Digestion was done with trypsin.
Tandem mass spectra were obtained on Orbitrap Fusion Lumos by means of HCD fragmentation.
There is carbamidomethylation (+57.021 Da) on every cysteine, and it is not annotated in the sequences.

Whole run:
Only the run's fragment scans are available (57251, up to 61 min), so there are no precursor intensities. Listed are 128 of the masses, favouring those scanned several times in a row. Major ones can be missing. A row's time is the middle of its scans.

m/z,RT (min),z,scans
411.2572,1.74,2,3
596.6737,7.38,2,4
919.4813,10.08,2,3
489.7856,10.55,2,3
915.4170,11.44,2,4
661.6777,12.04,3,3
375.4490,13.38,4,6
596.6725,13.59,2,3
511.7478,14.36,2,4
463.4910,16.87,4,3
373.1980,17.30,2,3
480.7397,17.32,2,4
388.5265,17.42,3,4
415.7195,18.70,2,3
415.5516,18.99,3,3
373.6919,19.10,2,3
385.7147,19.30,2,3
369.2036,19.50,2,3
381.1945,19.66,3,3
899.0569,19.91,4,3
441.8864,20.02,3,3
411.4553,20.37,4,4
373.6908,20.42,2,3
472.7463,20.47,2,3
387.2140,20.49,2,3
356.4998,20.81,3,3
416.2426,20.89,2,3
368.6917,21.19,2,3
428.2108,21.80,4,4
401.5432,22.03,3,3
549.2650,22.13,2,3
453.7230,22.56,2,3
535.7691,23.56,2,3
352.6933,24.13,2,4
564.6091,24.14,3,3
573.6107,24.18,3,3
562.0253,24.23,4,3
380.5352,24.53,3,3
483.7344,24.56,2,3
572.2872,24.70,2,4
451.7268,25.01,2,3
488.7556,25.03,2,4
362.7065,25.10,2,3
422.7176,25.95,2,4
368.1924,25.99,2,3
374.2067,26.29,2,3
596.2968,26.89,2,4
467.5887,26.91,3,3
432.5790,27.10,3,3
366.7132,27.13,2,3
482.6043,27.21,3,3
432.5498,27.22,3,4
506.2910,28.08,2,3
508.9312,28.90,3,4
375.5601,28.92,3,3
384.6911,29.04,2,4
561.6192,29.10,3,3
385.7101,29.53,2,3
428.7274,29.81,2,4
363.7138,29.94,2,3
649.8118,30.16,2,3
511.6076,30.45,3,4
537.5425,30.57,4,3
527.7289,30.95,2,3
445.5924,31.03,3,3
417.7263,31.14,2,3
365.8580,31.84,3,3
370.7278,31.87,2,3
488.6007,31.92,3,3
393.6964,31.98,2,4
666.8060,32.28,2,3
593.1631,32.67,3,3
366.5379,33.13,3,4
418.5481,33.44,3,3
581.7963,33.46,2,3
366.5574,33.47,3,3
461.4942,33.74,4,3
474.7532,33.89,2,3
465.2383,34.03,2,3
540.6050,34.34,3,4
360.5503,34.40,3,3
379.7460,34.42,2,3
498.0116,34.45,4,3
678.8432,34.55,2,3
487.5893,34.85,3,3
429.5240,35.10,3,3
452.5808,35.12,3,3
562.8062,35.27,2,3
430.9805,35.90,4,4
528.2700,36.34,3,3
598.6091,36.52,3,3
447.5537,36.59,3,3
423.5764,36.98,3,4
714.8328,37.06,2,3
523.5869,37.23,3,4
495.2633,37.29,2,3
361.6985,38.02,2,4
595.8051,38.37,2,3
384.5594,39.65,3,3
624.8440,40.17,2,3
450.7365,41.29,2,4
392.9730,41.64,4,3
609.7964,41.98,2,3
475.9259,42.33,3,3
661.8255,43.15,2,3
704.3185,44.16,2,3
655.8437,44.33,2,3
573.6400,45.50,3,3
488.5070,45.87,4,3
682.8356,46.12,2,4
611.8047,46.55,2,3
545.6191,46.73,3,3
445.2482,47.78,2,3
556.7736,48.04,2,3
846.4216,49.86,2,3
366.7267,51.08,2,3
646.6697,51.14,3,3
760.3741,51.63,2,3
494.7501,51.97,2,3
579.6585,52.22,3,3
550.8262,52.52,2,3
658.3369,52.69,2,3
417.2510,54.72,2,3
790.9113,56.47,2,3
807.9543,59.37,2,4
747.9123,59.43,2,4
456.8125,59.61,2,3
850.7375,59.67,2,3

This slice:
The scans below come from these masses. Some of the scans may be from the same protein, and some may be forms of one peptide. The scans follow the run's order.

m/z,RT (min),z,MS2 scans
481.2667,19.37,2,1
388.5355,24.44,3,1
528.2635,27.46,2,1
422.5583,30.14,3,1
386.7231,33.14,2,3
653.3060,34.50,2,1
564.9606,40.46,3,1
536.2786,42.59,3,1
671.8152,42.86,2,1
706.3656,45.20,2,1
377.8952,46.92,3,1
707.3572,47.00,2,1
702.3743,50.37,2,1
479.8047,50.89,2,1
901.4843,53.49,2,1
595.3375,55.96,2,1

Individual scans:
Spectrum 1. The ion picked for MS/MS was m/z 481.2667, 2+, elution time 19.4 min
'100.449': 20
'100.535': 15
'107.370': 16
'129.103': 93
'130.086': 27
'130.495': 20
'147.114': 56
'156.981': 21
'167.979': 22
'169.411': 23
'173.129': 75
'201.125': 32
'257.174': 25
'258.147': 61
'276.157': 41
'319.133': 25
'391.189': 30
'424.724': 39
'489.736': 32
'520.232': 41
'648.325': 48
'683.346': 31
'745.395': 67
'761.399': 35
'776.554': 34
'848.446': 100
Annotation: 147.114 [y1] | 276.157 [y2] | 391.189 [y3] | 520.232 [y4] | 648.325 [y5] | 848.446 [y7] | 424.724 [y7²⁺] | 201.125 [b2] | 129.103 [y1-H2O] | 130.086 [y1-NH3] | 258.147 [y2-H2O] | 173.129 [a2]
Potential peptides:
1) ISLKEDEK, 99%

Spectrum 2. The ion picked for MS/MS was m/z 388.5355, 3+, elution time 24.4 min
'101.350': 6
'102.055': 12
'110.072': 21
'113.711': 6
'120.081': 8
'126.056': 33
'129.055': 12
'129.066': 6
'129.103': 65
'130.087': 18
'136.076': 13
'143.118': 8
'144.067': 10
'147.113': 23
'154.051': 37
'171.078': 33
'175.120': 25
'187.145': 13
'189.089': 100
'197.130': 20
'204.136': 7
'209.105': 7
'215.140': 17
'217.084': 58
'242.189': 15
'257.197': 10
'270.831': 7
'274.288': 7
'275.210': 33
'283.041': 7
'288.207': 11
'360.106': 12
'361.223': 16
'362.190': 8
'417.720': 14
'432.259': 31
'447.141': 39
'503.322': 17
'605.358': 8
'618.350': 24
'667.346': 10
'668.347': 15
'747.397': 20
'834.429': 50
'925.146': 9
Annotation: 147.113 [y1] | 275.210 [y2] | 503.322 [y4] | 618.350 [y5] | 747.397 [y6] | 834.429 [y7] | 417.720 [y7²⁺] | 217.084 [b2] | 129.103 [y1-H2O] | 130.087 [y1-NH3] | 189.089 [a2] | 360.106 [int. EDD] | 447.141 [int. SEDD] | 102.055 [imm(E)]
Potential peptides:
1) SEISEDDIKK, 99%

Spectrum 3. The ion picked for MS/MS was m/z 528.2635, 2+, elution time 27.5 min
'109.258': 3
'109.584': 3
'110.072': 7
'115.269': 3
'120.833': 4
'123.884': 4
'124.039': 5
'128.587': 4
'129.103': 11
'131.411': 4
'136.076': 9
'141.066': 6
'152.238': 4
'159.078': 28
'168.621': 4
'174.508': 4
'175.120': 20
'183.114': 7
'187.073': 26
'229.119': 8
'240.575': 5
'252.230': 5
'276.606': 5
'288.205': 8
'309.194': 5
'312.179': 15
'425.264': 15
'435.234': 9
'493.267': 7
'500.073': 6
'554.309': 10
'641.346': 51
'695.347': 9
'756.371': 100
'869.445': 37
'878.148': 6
Annotation: 175.120 [y1] | 312.179 [y2] | 425.264 [y3] | 554.309 [y4] | 641.346 [y5] | 756.371 [y6] | 869.445 [y7] | 435.234 [y7²⁺] | 187.073 [b2] | 159.078 [a2] | 229.119 [int. ID] | 110.072 [imm(H)]
Potential peptides:
1) GEIDSEIHR, 99%

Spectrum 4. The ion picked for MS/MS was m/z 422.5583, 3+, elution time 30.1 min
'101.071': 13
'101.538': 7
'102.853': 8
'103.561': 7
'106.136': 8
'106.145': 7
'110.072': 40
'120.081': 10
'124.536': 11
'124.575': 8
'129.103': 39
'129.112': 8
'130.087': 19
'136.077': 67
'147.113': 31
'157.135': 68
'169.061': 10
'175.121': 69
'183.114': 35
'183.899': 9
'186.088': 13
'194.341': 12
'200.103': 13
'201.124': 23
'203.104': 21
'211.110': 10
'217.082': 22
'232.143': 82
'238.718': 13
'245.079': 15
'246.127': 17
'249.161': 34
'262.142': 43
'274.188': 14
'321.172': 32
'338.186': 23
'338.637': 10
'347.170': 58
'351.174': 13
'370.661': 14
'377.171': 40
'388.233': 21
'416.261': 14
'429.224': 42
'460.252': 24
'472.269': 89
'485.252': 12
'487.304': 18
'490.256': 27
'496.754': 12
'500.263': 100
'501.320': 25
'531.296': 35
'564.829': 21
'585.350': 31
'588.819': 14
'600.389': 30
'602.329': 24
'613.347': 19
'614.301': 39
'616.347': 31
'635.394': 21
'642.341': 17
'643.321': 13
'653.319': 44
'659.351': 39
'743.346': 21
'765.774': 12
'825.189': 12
Annotation: 147.113 [y1] | 262.142 [y2] | 377.171 [y3] | 490.256 [y4] | 653.319 [y5] | 429.224 [b5] | 500.263 [b6] | 613.347 [b7] | 129.103 [y1-H2O] | 130.087 [y1-NH3] | 129.112 [a1] | 472.269 [a6] | 585.350 [a7] | 186.088 [int. GGA] | 136.077 [imm(Y)]
Potential peptides:
1) RTGGGAIYIDDK, 99%

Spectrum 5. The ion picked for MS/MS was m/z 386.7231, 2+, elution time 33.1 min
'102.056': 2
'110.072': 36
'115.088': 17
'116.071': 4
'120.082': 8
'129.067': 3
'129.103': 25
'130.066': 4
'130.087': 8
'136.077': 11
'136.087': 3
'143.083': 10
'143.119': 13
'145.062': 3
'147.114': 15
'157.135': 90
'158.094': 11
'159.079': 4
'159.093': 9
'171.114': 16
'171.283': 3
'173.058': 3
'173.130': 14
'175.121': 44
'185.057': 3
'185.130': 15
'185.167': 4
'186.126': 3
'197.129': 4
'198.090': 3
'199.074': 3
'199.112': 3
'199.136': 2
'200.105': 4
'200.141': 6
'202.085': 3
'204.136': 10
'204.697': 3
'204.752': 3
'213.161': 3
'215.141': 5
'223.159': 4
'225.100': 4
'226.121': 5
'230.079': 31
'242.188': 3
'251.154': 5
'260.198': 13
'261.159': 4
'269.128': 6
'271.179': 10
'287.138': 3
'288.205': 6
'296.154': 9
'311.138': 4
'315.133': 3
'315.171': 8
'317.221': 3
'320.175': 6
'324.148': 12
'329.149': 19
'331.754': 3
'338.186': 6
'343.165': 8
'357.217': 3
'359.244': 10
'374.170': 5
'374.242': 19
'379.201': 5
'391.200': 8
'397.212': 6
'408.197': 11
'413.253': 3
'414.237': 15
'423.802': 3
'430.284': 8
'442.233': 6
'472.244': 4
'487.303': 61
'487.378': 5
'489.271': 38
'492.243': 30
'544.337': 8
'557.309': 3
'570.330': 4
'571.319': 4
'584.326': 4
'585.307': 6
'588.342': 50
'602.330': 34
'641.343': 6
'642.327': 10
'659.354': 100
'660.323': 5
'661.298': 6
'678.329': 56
Annotation: 175.121 [y1] | 288.205 [y2] | 359.244 [y3] | 430.284 [y4] | 487.303 [y5] | 602.330 [y6] | 659.354 [y7] | 171.114 [b2] | 343.165 [b4] | 158.094 [y1-NH3] | 271.179 [y2-NH3] | 413.253 [y4-NH3] | 585.307 [y6-NH3] | 642.327 [y7-NH3] | 143.119 [a2] | 315.171 [a4] | 200.105 [int. GAA] | 230.079 [int. GN[+0.9840]G] | 315.133 [int. N[+0.9840]GAA]
Potential peptides:
1) LGN[+0.9840]GAALR, 99%

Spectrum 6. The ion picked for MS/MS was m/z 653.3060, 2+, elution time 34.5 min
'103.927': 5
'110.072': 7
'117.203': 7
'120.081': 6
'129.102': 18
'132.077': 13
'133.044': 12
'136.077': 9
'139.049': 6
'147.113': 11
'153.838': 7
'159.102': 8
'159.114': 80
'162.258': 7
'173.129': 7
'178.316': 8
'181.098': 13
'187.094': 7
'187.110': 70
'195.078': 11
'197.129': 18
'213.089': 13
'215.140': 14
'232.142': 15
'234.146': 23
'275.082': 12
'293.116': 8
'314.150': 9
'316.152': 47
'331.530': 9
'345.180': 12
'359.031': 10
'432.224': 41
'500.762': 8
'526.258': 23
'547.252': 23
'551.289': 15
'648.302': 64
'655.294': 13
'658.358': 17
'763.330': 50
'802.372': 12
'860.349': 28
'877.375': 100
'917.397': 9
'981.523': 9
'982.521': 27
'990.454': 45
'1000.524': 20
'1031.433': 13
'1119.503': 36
Annotation: 232.142 [y2] | 432.224 [y4] | 547.252 [y5] | 648.302 [y6] | 763.330 [y7] | 877.375 [y8] | 990.454 [y9] | 1119.503 [y10] | 187.110 [b2] | 316.152 [b3] | 860.349 [y8-NH3] | 526.258 [b5-NH3] | 159.114 [a2]
Potential peptides:
1) SVEINN[+0.9840]TDAEGR, 99%

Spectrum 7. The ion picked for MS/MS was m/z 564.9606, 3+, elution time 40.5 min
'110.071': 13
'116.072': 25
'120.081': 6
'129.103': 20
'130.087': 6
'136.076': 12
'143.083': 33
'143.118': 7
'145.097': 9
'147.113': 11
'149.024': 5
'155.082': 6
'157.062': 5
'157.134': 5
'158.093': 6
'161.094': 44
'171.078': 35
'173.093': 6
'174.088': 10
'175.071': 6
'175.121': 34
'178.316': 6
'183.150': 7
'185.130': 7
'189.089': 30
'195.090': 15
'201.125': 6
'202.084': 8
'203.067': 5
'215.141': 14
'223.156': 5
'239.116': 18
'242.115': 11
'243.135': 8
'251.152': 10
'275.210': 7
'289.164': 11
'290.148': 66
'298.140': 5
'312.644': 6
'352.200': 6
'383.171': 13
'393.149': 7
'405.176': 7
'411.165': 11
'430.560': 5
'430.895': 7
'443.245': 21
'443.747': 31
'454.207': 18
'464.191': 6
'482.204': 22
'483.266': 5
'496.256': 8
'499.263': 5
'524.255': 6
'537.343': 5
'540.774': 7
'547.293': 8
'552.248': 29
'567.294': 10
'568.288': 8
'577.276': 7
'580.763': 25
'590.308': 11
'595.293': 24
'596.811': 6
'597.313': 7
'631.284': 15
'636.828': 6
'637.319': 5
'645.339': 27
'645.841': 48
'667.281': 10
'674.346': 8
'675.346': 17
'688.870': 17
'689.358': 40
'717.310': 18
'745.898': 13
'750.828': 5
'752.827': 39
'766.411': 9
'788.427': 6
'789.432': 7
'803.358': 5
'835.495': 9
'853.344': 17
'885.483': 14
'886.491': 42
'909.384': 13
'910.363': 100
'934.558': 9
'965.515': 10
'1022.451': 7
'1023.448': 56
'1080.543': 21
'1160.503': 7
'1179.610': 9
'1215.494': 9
Annotation: 147.113 [y1] | 275.210 [y2] | 537.343 [y4] | 766.411 [y6] | 965.515 [y8] | 1080.543 [y9] | 540.774 [y9²⁺] | 1179.610 [y10] | 590.308 [y10²⁺] | 202.084 [b2] | 129.103 [y1-H2O] | 130.087 [y1-NH3] | 383.171 [b4-H2O] | 496.256 [b5-H2O] | 174.088 [a2] | 136.076 [imm(Y)]
Potential peptides:
1) NSQAIVDAQNDYVKK, 90%

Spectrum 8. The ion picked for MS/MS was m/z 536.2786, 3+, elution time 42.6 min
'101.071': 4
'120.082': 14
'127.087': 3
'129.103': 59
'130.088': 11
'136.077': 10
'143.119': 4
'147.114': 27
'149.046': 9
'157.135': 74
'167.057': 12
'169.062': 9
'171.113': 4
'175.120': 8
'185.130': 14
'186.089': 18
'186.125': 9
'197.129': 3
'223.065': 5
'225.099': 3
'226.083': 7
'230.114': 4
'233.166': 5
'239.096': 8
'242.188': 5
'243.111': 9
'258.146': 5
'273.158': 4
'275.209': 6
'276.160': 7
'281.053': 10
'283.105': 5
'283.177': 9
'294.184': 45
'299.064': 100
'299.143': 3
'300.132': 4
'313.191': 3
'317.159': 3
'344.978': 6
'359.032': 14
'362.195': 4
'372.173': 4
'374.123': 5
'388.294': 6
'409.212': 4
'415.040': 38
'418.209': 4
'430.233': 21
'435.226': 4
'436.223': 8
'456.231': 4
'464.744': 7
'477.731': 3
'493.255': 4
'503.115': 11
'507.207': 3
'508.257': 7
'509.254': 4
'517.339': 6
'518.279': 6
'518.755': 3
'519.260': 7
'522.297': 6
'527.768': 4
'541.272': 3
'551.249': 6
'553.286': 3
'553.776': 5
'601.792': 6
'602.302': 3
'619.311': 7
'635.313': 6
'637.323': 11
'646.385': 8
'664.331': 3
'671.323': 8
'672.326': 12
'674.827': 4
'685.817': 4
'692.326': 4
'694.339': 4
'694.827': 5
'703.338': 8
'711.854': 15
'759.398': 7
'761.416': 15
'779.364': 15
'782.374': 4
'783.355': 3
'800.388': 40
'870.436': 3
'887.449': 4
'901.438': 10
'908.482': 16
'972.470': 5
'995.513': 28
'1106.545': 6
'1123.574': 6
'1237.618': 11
Annotation: 147.114 [y1] | 275.209 [y2] | 388.294 [y3] | 517.339 [y4] | 646.385 [y5] | 761.416 [y6] | 908.482 [y7] | 995.513 [y8] | 1123.574 [y9] | 1237.618 [y10] | 619.311 [y10²⁺] | 711.854 [y12²⁺] | 185.130 [b2] | 129.103 [y1-H2O] | 130.088 [y1-NH3] | 1106.545 [y9-NH3] | 553.286 [y9-H2O²⁺] | 553.776 [y9-NH3²⁺] | 674.827 [y11-NH3²⁺] | 703.338 [y12-NH3²⁺] | 759.398 [y13-H2O²⁺] | 157.135 [a2] | 300.132 [int. GQN] | 374.123 [int. DEE] | 101.071 [imm(Q)] | 120.082 [imm(F)]
Potential peptides:
1) AIGQNQSFDEELKK, 99%
Probable co-eluting peptide: SGKYDLDFK, charge 2, m/z 536.77; its peaks: 273.158 [b3] | 294.184 [y2] | 409.212 [y3] | 436.223 [b4] | 522.297 [y4] | 551.249 [b5] | 637.323 [y5] | 779.364 [b7] | 800.388 [y6]

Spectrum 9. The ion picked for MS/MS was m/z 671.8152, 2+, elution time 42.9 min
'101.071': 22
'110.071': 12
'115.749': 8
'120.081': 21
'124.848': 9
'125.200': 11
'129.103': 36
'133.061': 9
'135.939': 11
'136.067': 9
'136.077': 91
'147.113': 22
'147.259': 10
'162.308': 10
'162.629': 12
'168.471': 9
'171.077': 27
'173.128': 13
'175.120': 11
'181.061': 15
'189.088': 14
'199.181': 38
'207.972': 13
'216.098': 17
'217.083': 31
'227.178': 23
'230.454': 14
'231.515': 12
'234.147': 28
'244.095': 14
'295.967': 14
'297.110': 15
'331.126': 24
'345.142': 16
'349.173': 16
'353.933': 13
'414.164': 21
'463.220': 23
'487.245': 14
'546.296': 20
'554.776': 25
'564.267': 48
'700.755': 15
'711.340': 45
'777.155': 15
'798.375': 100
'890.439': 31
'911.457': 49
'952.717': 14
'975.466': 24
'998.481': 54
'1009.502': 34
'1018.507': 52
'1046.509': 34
Annotation: 147.113 [y1] | 234.147 [y2] | 349.173 [y3] | 463.220 [y4] | 564.267 [y5] | 711.340 [y6] | 798.375 [y7] | 911.457 [y8] | 998.481 [y9] | 217.083 [b2] | 345.142 [b3] | 129.103 [y1-H2O] | 554.776 [y10-H2O²⁺] | 414.164 [b4-H2O] | 189.088 [a2] | 331.126 [int. DQS] | 101.071 [imm(Q)] | 120.081 [imm(F)]
Potential peptides:
1) TDQSLSFTNDSK, 99%

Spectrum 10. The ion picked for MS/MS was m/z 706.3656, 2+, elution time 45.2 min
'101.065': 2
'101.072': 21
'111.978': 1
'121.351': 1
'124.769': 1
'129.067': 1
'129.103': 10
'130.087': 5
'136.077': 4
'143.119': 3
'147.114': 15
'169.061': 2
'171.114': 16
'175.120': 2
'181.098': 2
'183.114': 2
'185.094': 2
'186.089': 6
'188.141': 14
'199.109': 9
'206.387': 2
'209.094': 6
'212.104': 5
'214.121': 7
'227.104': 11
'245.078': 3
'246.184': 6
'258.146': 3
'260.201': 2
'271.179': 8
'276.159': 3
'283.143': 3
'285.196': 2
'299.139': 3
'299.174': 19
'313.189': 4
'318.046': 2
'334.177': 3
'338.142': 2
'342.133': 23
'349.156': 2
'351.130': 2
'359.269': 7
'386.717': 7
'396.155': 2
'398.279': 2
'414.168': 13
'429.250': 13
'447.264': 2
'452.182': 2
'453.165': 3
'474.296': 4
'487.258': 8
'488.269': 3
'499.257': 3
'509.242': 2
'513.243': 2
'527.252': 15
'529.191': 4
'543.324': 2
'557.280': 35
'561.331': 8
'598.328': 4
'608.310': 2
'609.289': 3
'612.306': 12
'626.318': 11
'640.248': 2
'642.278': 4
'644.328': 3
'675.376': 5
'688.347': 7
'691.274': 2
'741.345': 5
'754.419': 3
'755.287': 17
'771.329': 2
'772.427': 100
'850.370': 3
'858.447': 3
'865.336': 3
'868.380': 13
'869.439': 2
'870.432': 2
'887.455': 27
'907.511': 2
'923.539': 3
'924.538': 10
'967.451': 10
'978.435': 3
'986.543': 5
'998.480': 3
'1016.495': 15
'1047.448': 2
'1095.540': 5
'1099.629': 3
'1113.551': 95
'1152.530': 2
Annotation: 147.114 [y1] | 246.184 [y2] | 359.269 [y3] | 474.296 [y4] | 561.331 [y5] | 675.376 [y6] | 772.427 [y7] | 386.717 [y7²⁺] | 887.455 [y8] | 1016.495 [y9] | 1113.551 [y10] | 557.280 [y10²⁺] | 171.114 [b2] | 299.174 [b3] | 129.103 [y1-H2O] | 130.087 [y1-NH3] | 543.324 [y5-H2O] | 754.419 [y7-H2O] | 869.439 [y8-H2O] | 870.432 [y8-NH3] | 998.480 [y9-H2O] | 1095.540 [y10-H2O] | 612.306 [y11-H2O²⁺] | 143.119 [a2] | 271.179 [a3] | 186.089 [int. GQ] | 199.109 [int. PE-CO] | 209.094 [int. PE-H2O] | 212.104 [int. PN] | 227.104 [int. PE] | 245.078 [int. ED] | 283.143 [int. GQP] | 299.139 [int. PNS] | 342.133 [int. PED] | 414.168 [int. DPNS] | 527.252 [int. PNSDL] | 626.318 [int. PNSDLV] | 101.072 [imm(Q)]
Potential peptides:
1) LGQPEDPNSDLVK, 99%

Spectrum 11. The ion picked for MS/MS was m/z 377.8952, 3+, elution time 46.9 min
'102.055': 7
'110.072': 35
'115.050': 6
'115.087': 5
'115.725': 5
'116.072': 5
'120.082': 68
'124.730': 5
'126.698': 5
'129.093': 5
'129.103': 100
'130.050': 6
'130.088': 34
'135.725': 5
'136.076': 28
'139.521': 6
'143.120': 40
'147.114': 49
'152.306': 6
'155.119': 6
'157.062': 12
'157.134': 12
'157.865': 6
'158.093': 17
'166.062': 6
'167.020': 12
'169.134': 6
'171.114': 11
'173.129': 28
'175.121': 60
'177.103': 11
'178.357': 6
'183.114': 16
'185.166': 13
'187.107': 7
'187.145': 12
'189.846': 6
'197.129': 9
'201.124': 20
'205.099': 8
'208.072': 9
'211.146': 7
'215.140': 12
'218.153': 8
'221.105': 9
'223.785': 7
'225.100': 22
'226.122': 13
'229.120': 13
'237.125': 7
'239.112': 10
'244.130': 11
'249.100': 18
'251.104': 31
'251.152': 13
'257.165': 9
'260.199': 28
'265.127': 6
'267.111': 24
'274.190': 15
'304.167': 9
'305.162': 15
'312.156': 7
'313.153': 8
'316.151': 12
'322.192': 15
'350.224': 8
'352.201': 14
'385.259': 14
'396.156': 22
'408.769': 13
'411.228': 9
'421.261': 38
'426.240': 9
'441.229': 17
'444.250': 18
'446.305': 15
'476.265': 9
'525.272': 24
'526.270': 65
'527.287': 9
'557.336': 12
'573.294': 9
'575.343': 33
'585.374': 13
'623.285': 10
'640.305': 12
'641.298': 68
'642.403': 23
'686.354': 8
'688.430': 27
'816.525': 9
Annotation: 147.114 [y1] | 260.199 [y2] | 446.305 [y4] | 575.343 [y5] | 688.430 [y6] | 816.525 [y7] | 408.769 [y7²⁺] | 201.124 [b2] | 316.151 [b3] | 444.250 [b4] | 557.336 [b5] | 129.103 [y1-H2O] | 130.088 [y1-NH3] | 215.140 [y4-NH3²⁺] | 183.114 [b2-H2O] | 426.240 [b4-H2O] | 173.129 [a2] | 102.055 [imm(E)]
Potential peptides:
1) ISDKIESVLK, 99%

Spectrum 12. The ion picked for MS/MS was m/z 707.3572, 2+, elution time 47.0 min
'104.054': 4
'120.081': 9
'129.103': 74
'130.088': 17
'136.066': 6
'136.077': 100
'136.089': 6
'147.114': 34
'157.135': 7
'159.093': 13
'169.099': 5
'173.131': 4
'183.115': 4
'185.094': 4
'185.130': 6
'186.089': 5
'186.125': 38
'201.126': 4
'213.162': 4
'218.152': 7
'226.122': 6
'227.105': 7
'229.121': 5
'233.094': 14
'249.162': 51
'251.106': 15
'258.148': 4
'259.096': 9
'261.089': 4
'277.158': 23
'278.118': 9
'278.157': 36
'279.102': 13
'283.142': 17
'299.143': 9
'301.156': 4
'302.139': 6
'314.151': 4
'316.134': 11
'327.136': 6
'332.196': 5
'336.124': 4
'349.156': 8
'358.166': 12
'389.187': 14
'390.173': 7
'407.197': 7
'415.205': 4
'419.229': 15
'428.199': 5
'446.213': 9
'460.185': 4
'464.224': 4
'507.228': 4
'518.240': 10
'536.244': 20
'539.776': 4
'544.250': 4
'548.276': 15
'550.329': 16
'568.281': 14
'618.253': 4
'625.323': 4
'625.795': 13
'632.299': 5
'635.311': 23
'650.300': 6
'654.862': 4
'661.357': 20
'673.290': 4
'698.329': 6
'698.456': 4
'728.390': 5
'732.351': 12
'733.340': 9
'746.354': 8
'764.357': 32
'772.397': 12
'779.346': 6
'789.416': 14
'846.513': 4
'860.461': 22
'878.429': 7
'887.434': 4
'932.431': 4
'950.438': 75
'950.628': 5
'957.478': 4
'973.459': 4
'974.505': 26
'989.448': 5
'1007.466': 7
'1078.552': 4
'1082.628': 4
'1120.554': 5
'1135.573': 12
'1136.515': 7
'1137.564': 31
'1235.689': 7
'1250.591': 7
Annotation: 147.114 [y1] | 218.152 [y2] | 332.196 [y3] | 419.229 [y4] | 548.276 [y5] | 661.357 [y6] | 789.416 [y7] | 860.461 [y8] | 974.505 [y9] | 1137.564 [y10] | 277.158 [b2] | 129.103 [y1-H2O] | 130.088 [y1-NH3] | 201.126 [y2-NH3] | 772.397 [y7-NH3] | 957.478 [y9-NH3] | 1250.591 [b11-NH3] | 249.162 [a2] | 314.151 [int. NAQ] | 349.156 [int. YNA] | 136.077 [imm(Y)]
Potential peptides:
1) LYYNAQLESNAK, 99%

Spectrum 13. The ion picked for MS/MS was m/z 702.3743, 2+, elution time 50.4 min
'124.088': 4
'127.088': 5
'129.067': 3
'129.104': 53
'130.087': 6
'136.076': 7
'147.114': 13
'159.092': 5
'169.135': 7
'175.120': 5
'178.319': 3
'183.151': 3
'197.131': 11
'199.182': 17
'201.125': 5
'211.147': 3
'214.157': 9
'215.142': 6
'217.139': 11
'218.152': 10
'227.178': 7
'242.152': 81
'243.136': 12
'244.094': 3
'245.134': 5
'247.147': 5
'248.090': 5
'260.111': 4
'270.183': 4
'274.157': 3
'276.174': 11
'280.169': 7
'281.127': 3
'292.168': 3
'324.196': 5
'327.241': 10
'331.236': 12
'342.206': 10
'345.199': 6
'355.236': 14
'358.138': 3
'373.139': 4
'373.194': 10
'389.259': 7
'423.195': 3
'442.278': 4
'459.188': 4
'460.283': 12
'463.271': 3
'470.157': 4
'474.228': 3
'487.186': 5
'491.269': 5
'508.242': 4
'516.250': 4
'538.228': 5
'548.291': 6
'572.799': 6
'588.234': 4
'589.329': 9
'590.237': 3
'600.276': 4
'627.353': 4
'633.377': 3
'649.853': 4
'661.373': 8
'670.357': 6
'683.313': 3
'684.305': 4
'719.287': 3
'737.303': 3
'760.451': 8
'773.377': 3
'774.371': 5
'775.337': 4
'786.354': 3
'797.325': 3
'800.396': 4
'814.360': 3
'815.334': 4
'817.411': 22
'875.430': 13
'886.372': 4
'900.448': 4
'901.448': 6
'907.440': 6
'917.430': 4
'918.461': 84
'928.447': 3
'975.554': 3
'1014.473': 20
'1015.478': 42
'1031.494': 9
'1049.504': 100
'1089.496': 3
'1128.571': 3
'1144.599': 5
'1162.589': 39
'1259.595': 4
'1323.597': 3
Annotation: 147.114 [y1] | 218.152 [y2] | 331.236 [y3] | 460.283 [y4] | 589.329 [y5] | 817.411 [y7] | 918.461 [y8] | 1049.504 [y9] | 1162.589 [y10] | 129.067 [b2] | 242.152 [b3] | 355.236 [b4] | 129.104 [y1-H2O] | 130.087 [y1-NH3] | 201.125 [y2-NH3] | 900.448 [y8-H2O] | 1031.494 [y9-H2O] | 516.250 [y9-H2O²⁺] | 214.157 [a3] | 327.241 [a4] | 199.182 [int. II-CO] | 215.142 [int. EL-CO] | 217.139 [int. IM-CO] | 227.178 [int. II] | 243.136 [int. EL] | 244.094 [int. NE] | 245.134 [int. IM] | 358.138 [int. NNE] | 373.139 [int. NEE] | 459.188 [int. TNNE] | 487.186 [int. NNEE]
Potential peptides:
1) GAIIMTNNEELAK, 90%

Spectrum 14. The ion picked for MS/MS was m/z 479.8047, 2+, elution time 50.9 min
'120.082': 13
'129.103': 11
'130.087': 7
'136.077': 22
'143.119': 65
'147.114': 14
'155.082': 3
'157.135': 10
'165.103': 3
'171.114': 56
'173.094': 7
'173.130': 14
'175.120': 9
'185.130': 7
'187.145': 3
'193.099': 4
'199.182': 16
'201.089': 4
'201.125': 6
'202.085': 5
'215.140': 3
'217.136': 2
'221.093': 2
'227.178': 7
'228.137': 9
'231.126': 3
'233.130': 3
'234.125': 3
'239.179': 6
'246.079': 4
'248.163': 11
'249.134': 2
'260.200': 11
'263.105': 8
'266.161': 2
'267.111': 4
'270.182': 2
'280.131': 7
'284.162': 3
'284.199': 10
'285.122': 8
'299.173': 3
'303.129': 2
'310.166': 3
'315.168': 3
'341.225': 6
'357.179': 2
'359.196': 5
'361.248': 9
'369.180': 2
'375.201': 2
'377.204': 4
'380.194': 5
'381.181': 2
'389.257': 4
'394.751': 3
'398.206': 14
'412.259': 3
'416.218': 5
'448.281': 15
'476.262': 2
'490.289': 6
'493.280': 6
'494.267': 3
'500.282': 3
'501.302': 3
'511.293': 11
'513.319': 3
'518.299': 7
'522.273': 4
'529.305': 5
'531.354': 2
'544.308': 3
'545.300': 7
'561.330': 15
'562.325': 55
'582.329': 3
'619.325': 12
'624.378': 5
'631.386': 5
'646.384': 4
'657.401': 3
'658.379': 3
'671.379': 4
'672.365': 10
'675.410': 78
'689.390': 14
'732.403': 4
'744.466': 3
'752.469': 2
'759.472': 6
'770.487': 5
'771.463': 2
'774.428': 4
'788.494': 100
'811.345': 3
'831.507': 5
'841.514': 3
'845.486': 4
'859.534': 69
Annotation: 147.114 [y1] | 260.200 [y2] | 361.248 [y3] | 448.281 [y4] | 562.325 [y5] | 675.410 [y6] | 788.494 [y7] | 394.751 [y7²⁺] | 859.534 [y8] | 171.114 [b2] | 284.199 [b3] | 129.103 [y1-H2O] | 130.087 [y1-NH3] | 544.308 [y5-H2O] | 545.300 [y5-NH3] | 657.401 [y6-H2O] | 658.379 [y6-NH3] | 770.487 [y7-H2O] | 771.463 [y7-NH3] | 841.514 [y8-H2O] | 143.119 [a2] | 157.135 [int. AL-CO] | 185.130 [int. AL] | 187.145 [int. TI-CO] | 199.182 [int. LL-CO] | 202.085 [int. NS] | 215.140 [int. TI] | 227.178 [int. LL] | 228.137 [int. LN] | 315.168 [int. LNS] | 341.225 [int. LLN] | 412.259 [int. ALLN] | 416.218 [int. LNST]
Potential peptides:
1) VALLNSTIK, 99%
Probable co-eluting peptide: KHLEINPDHSIIETLR, charge 4, m/z 479.52; its peaks: 175.120 [y1] | 389.257 [y3] | 518.299 [y4] | 631.386 [y5] | 744.466 [y6] | 831.507 [y7]

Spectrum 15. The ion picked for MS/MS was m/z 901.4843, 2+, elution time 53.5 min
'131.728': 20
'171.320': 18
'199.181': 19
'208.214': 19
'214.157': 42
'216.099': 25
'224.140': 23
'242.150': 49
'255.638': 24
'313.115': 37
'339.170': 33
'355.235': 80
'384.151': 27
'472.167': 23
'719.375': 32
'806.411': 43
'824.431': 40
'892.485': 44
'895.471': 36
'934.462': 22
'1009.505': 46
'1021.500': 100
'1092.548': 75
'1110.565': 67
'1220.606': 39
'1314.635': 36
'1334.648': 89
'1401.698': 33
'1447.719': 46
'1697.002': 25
Annotation: 719.375 [y7] | 806.411 [y8] | 934.462 [y9] | 1021.500 [y10] | 1092.548 [y11] | 1220.606 [y12] | 1334.648 [y13] | 1447.719 [y14] | 242.150 [b2] | 355.235 [b3] | 224.140 [b2-H2O] | 214.157 [a2] | 892.485 [parent-H2O²⁺] | 216.099 [int. SQ]
Potential peptides:
1) QLLINQASQSGTGDLTR, 99%

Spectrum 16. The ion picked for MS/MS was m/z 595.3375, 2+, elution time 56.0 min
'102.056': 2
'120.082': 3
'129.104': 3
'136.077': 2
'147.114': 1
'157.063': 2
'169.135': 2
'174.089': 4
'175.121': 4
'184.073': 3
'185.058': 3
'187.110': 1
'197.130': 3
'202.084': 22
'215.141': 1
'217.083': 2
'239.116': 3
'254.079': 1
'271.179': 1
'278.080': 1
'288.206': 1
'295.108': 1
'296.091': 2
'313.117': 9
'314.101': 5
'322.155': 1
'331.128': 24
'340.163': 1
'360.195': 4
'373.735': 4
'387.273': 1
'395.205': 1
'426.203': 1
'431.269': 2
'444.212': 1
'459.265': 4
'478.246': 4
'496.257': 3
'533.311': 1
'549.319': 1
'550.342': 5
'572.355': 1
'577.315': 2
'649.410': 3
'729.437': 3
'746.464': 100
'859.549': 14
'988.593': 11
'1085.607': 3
Annotation: 175.121 [y1] | 288.206 [y2] | 387.273 [y3] | 550.342 [y4] | 649.410 [y5] | 746.464 [y6] | 373.735 [y6²⁺] | 859.549 [y7] | 988.593 [y8] | 202.084 [b2] | 331.128 [b3] | 444.212 [b4] | 271.179 [y2-NH3] | 533.311 [y4-NH3] | 729.437 [y6-NH3] | 184.073 [b2-H2O] | 185.058 [b2-NH3] | 313.117 [b3-H2O] | 314.101 [b3-NH3] | 426.203 [b4-H2O] | 174.089 [a2] | 169.135 [int. PV-CO] | 197.130 [int. PV] | 217.083 [int. SE] | 360.195 [int. PVY] | 459.265 [int. PVYV] | 102.056 [imm(E)] | 136.077 [imm(Y)]
Potential peptides:
1) NSEIPVYVIR, 99%

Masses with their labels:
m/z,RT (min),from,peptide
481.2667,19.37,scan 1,ISLKEDEK
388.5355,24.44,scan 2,SEISEDDIKK
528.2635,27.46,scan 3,GEIDSEIHR
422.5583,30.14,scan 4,RTGGGAIYIDDK
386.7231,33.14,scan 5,LGN[+0.9840]GAALR
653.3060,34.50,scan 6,SVEINN[+0.9840]TDAEGR
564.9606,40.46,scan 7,NSQAIVDAQNDYVKK
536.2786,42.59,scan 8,AIGQNQSFDEELKK
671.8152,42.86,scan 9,TDQSLSFTNDSK
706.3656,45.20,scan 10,LGQPEDPNSDLVK
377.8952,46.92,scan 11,ISDKIESVLK
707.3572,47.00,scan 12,LYYNAQLESNAK
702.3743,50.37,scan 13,GAIIMTNNEELAK
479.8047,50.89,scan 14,VALLNSTIK
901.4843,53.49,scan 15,QLLINQASQSGTGDLTR
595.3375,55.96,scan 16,NSEIPVYVIR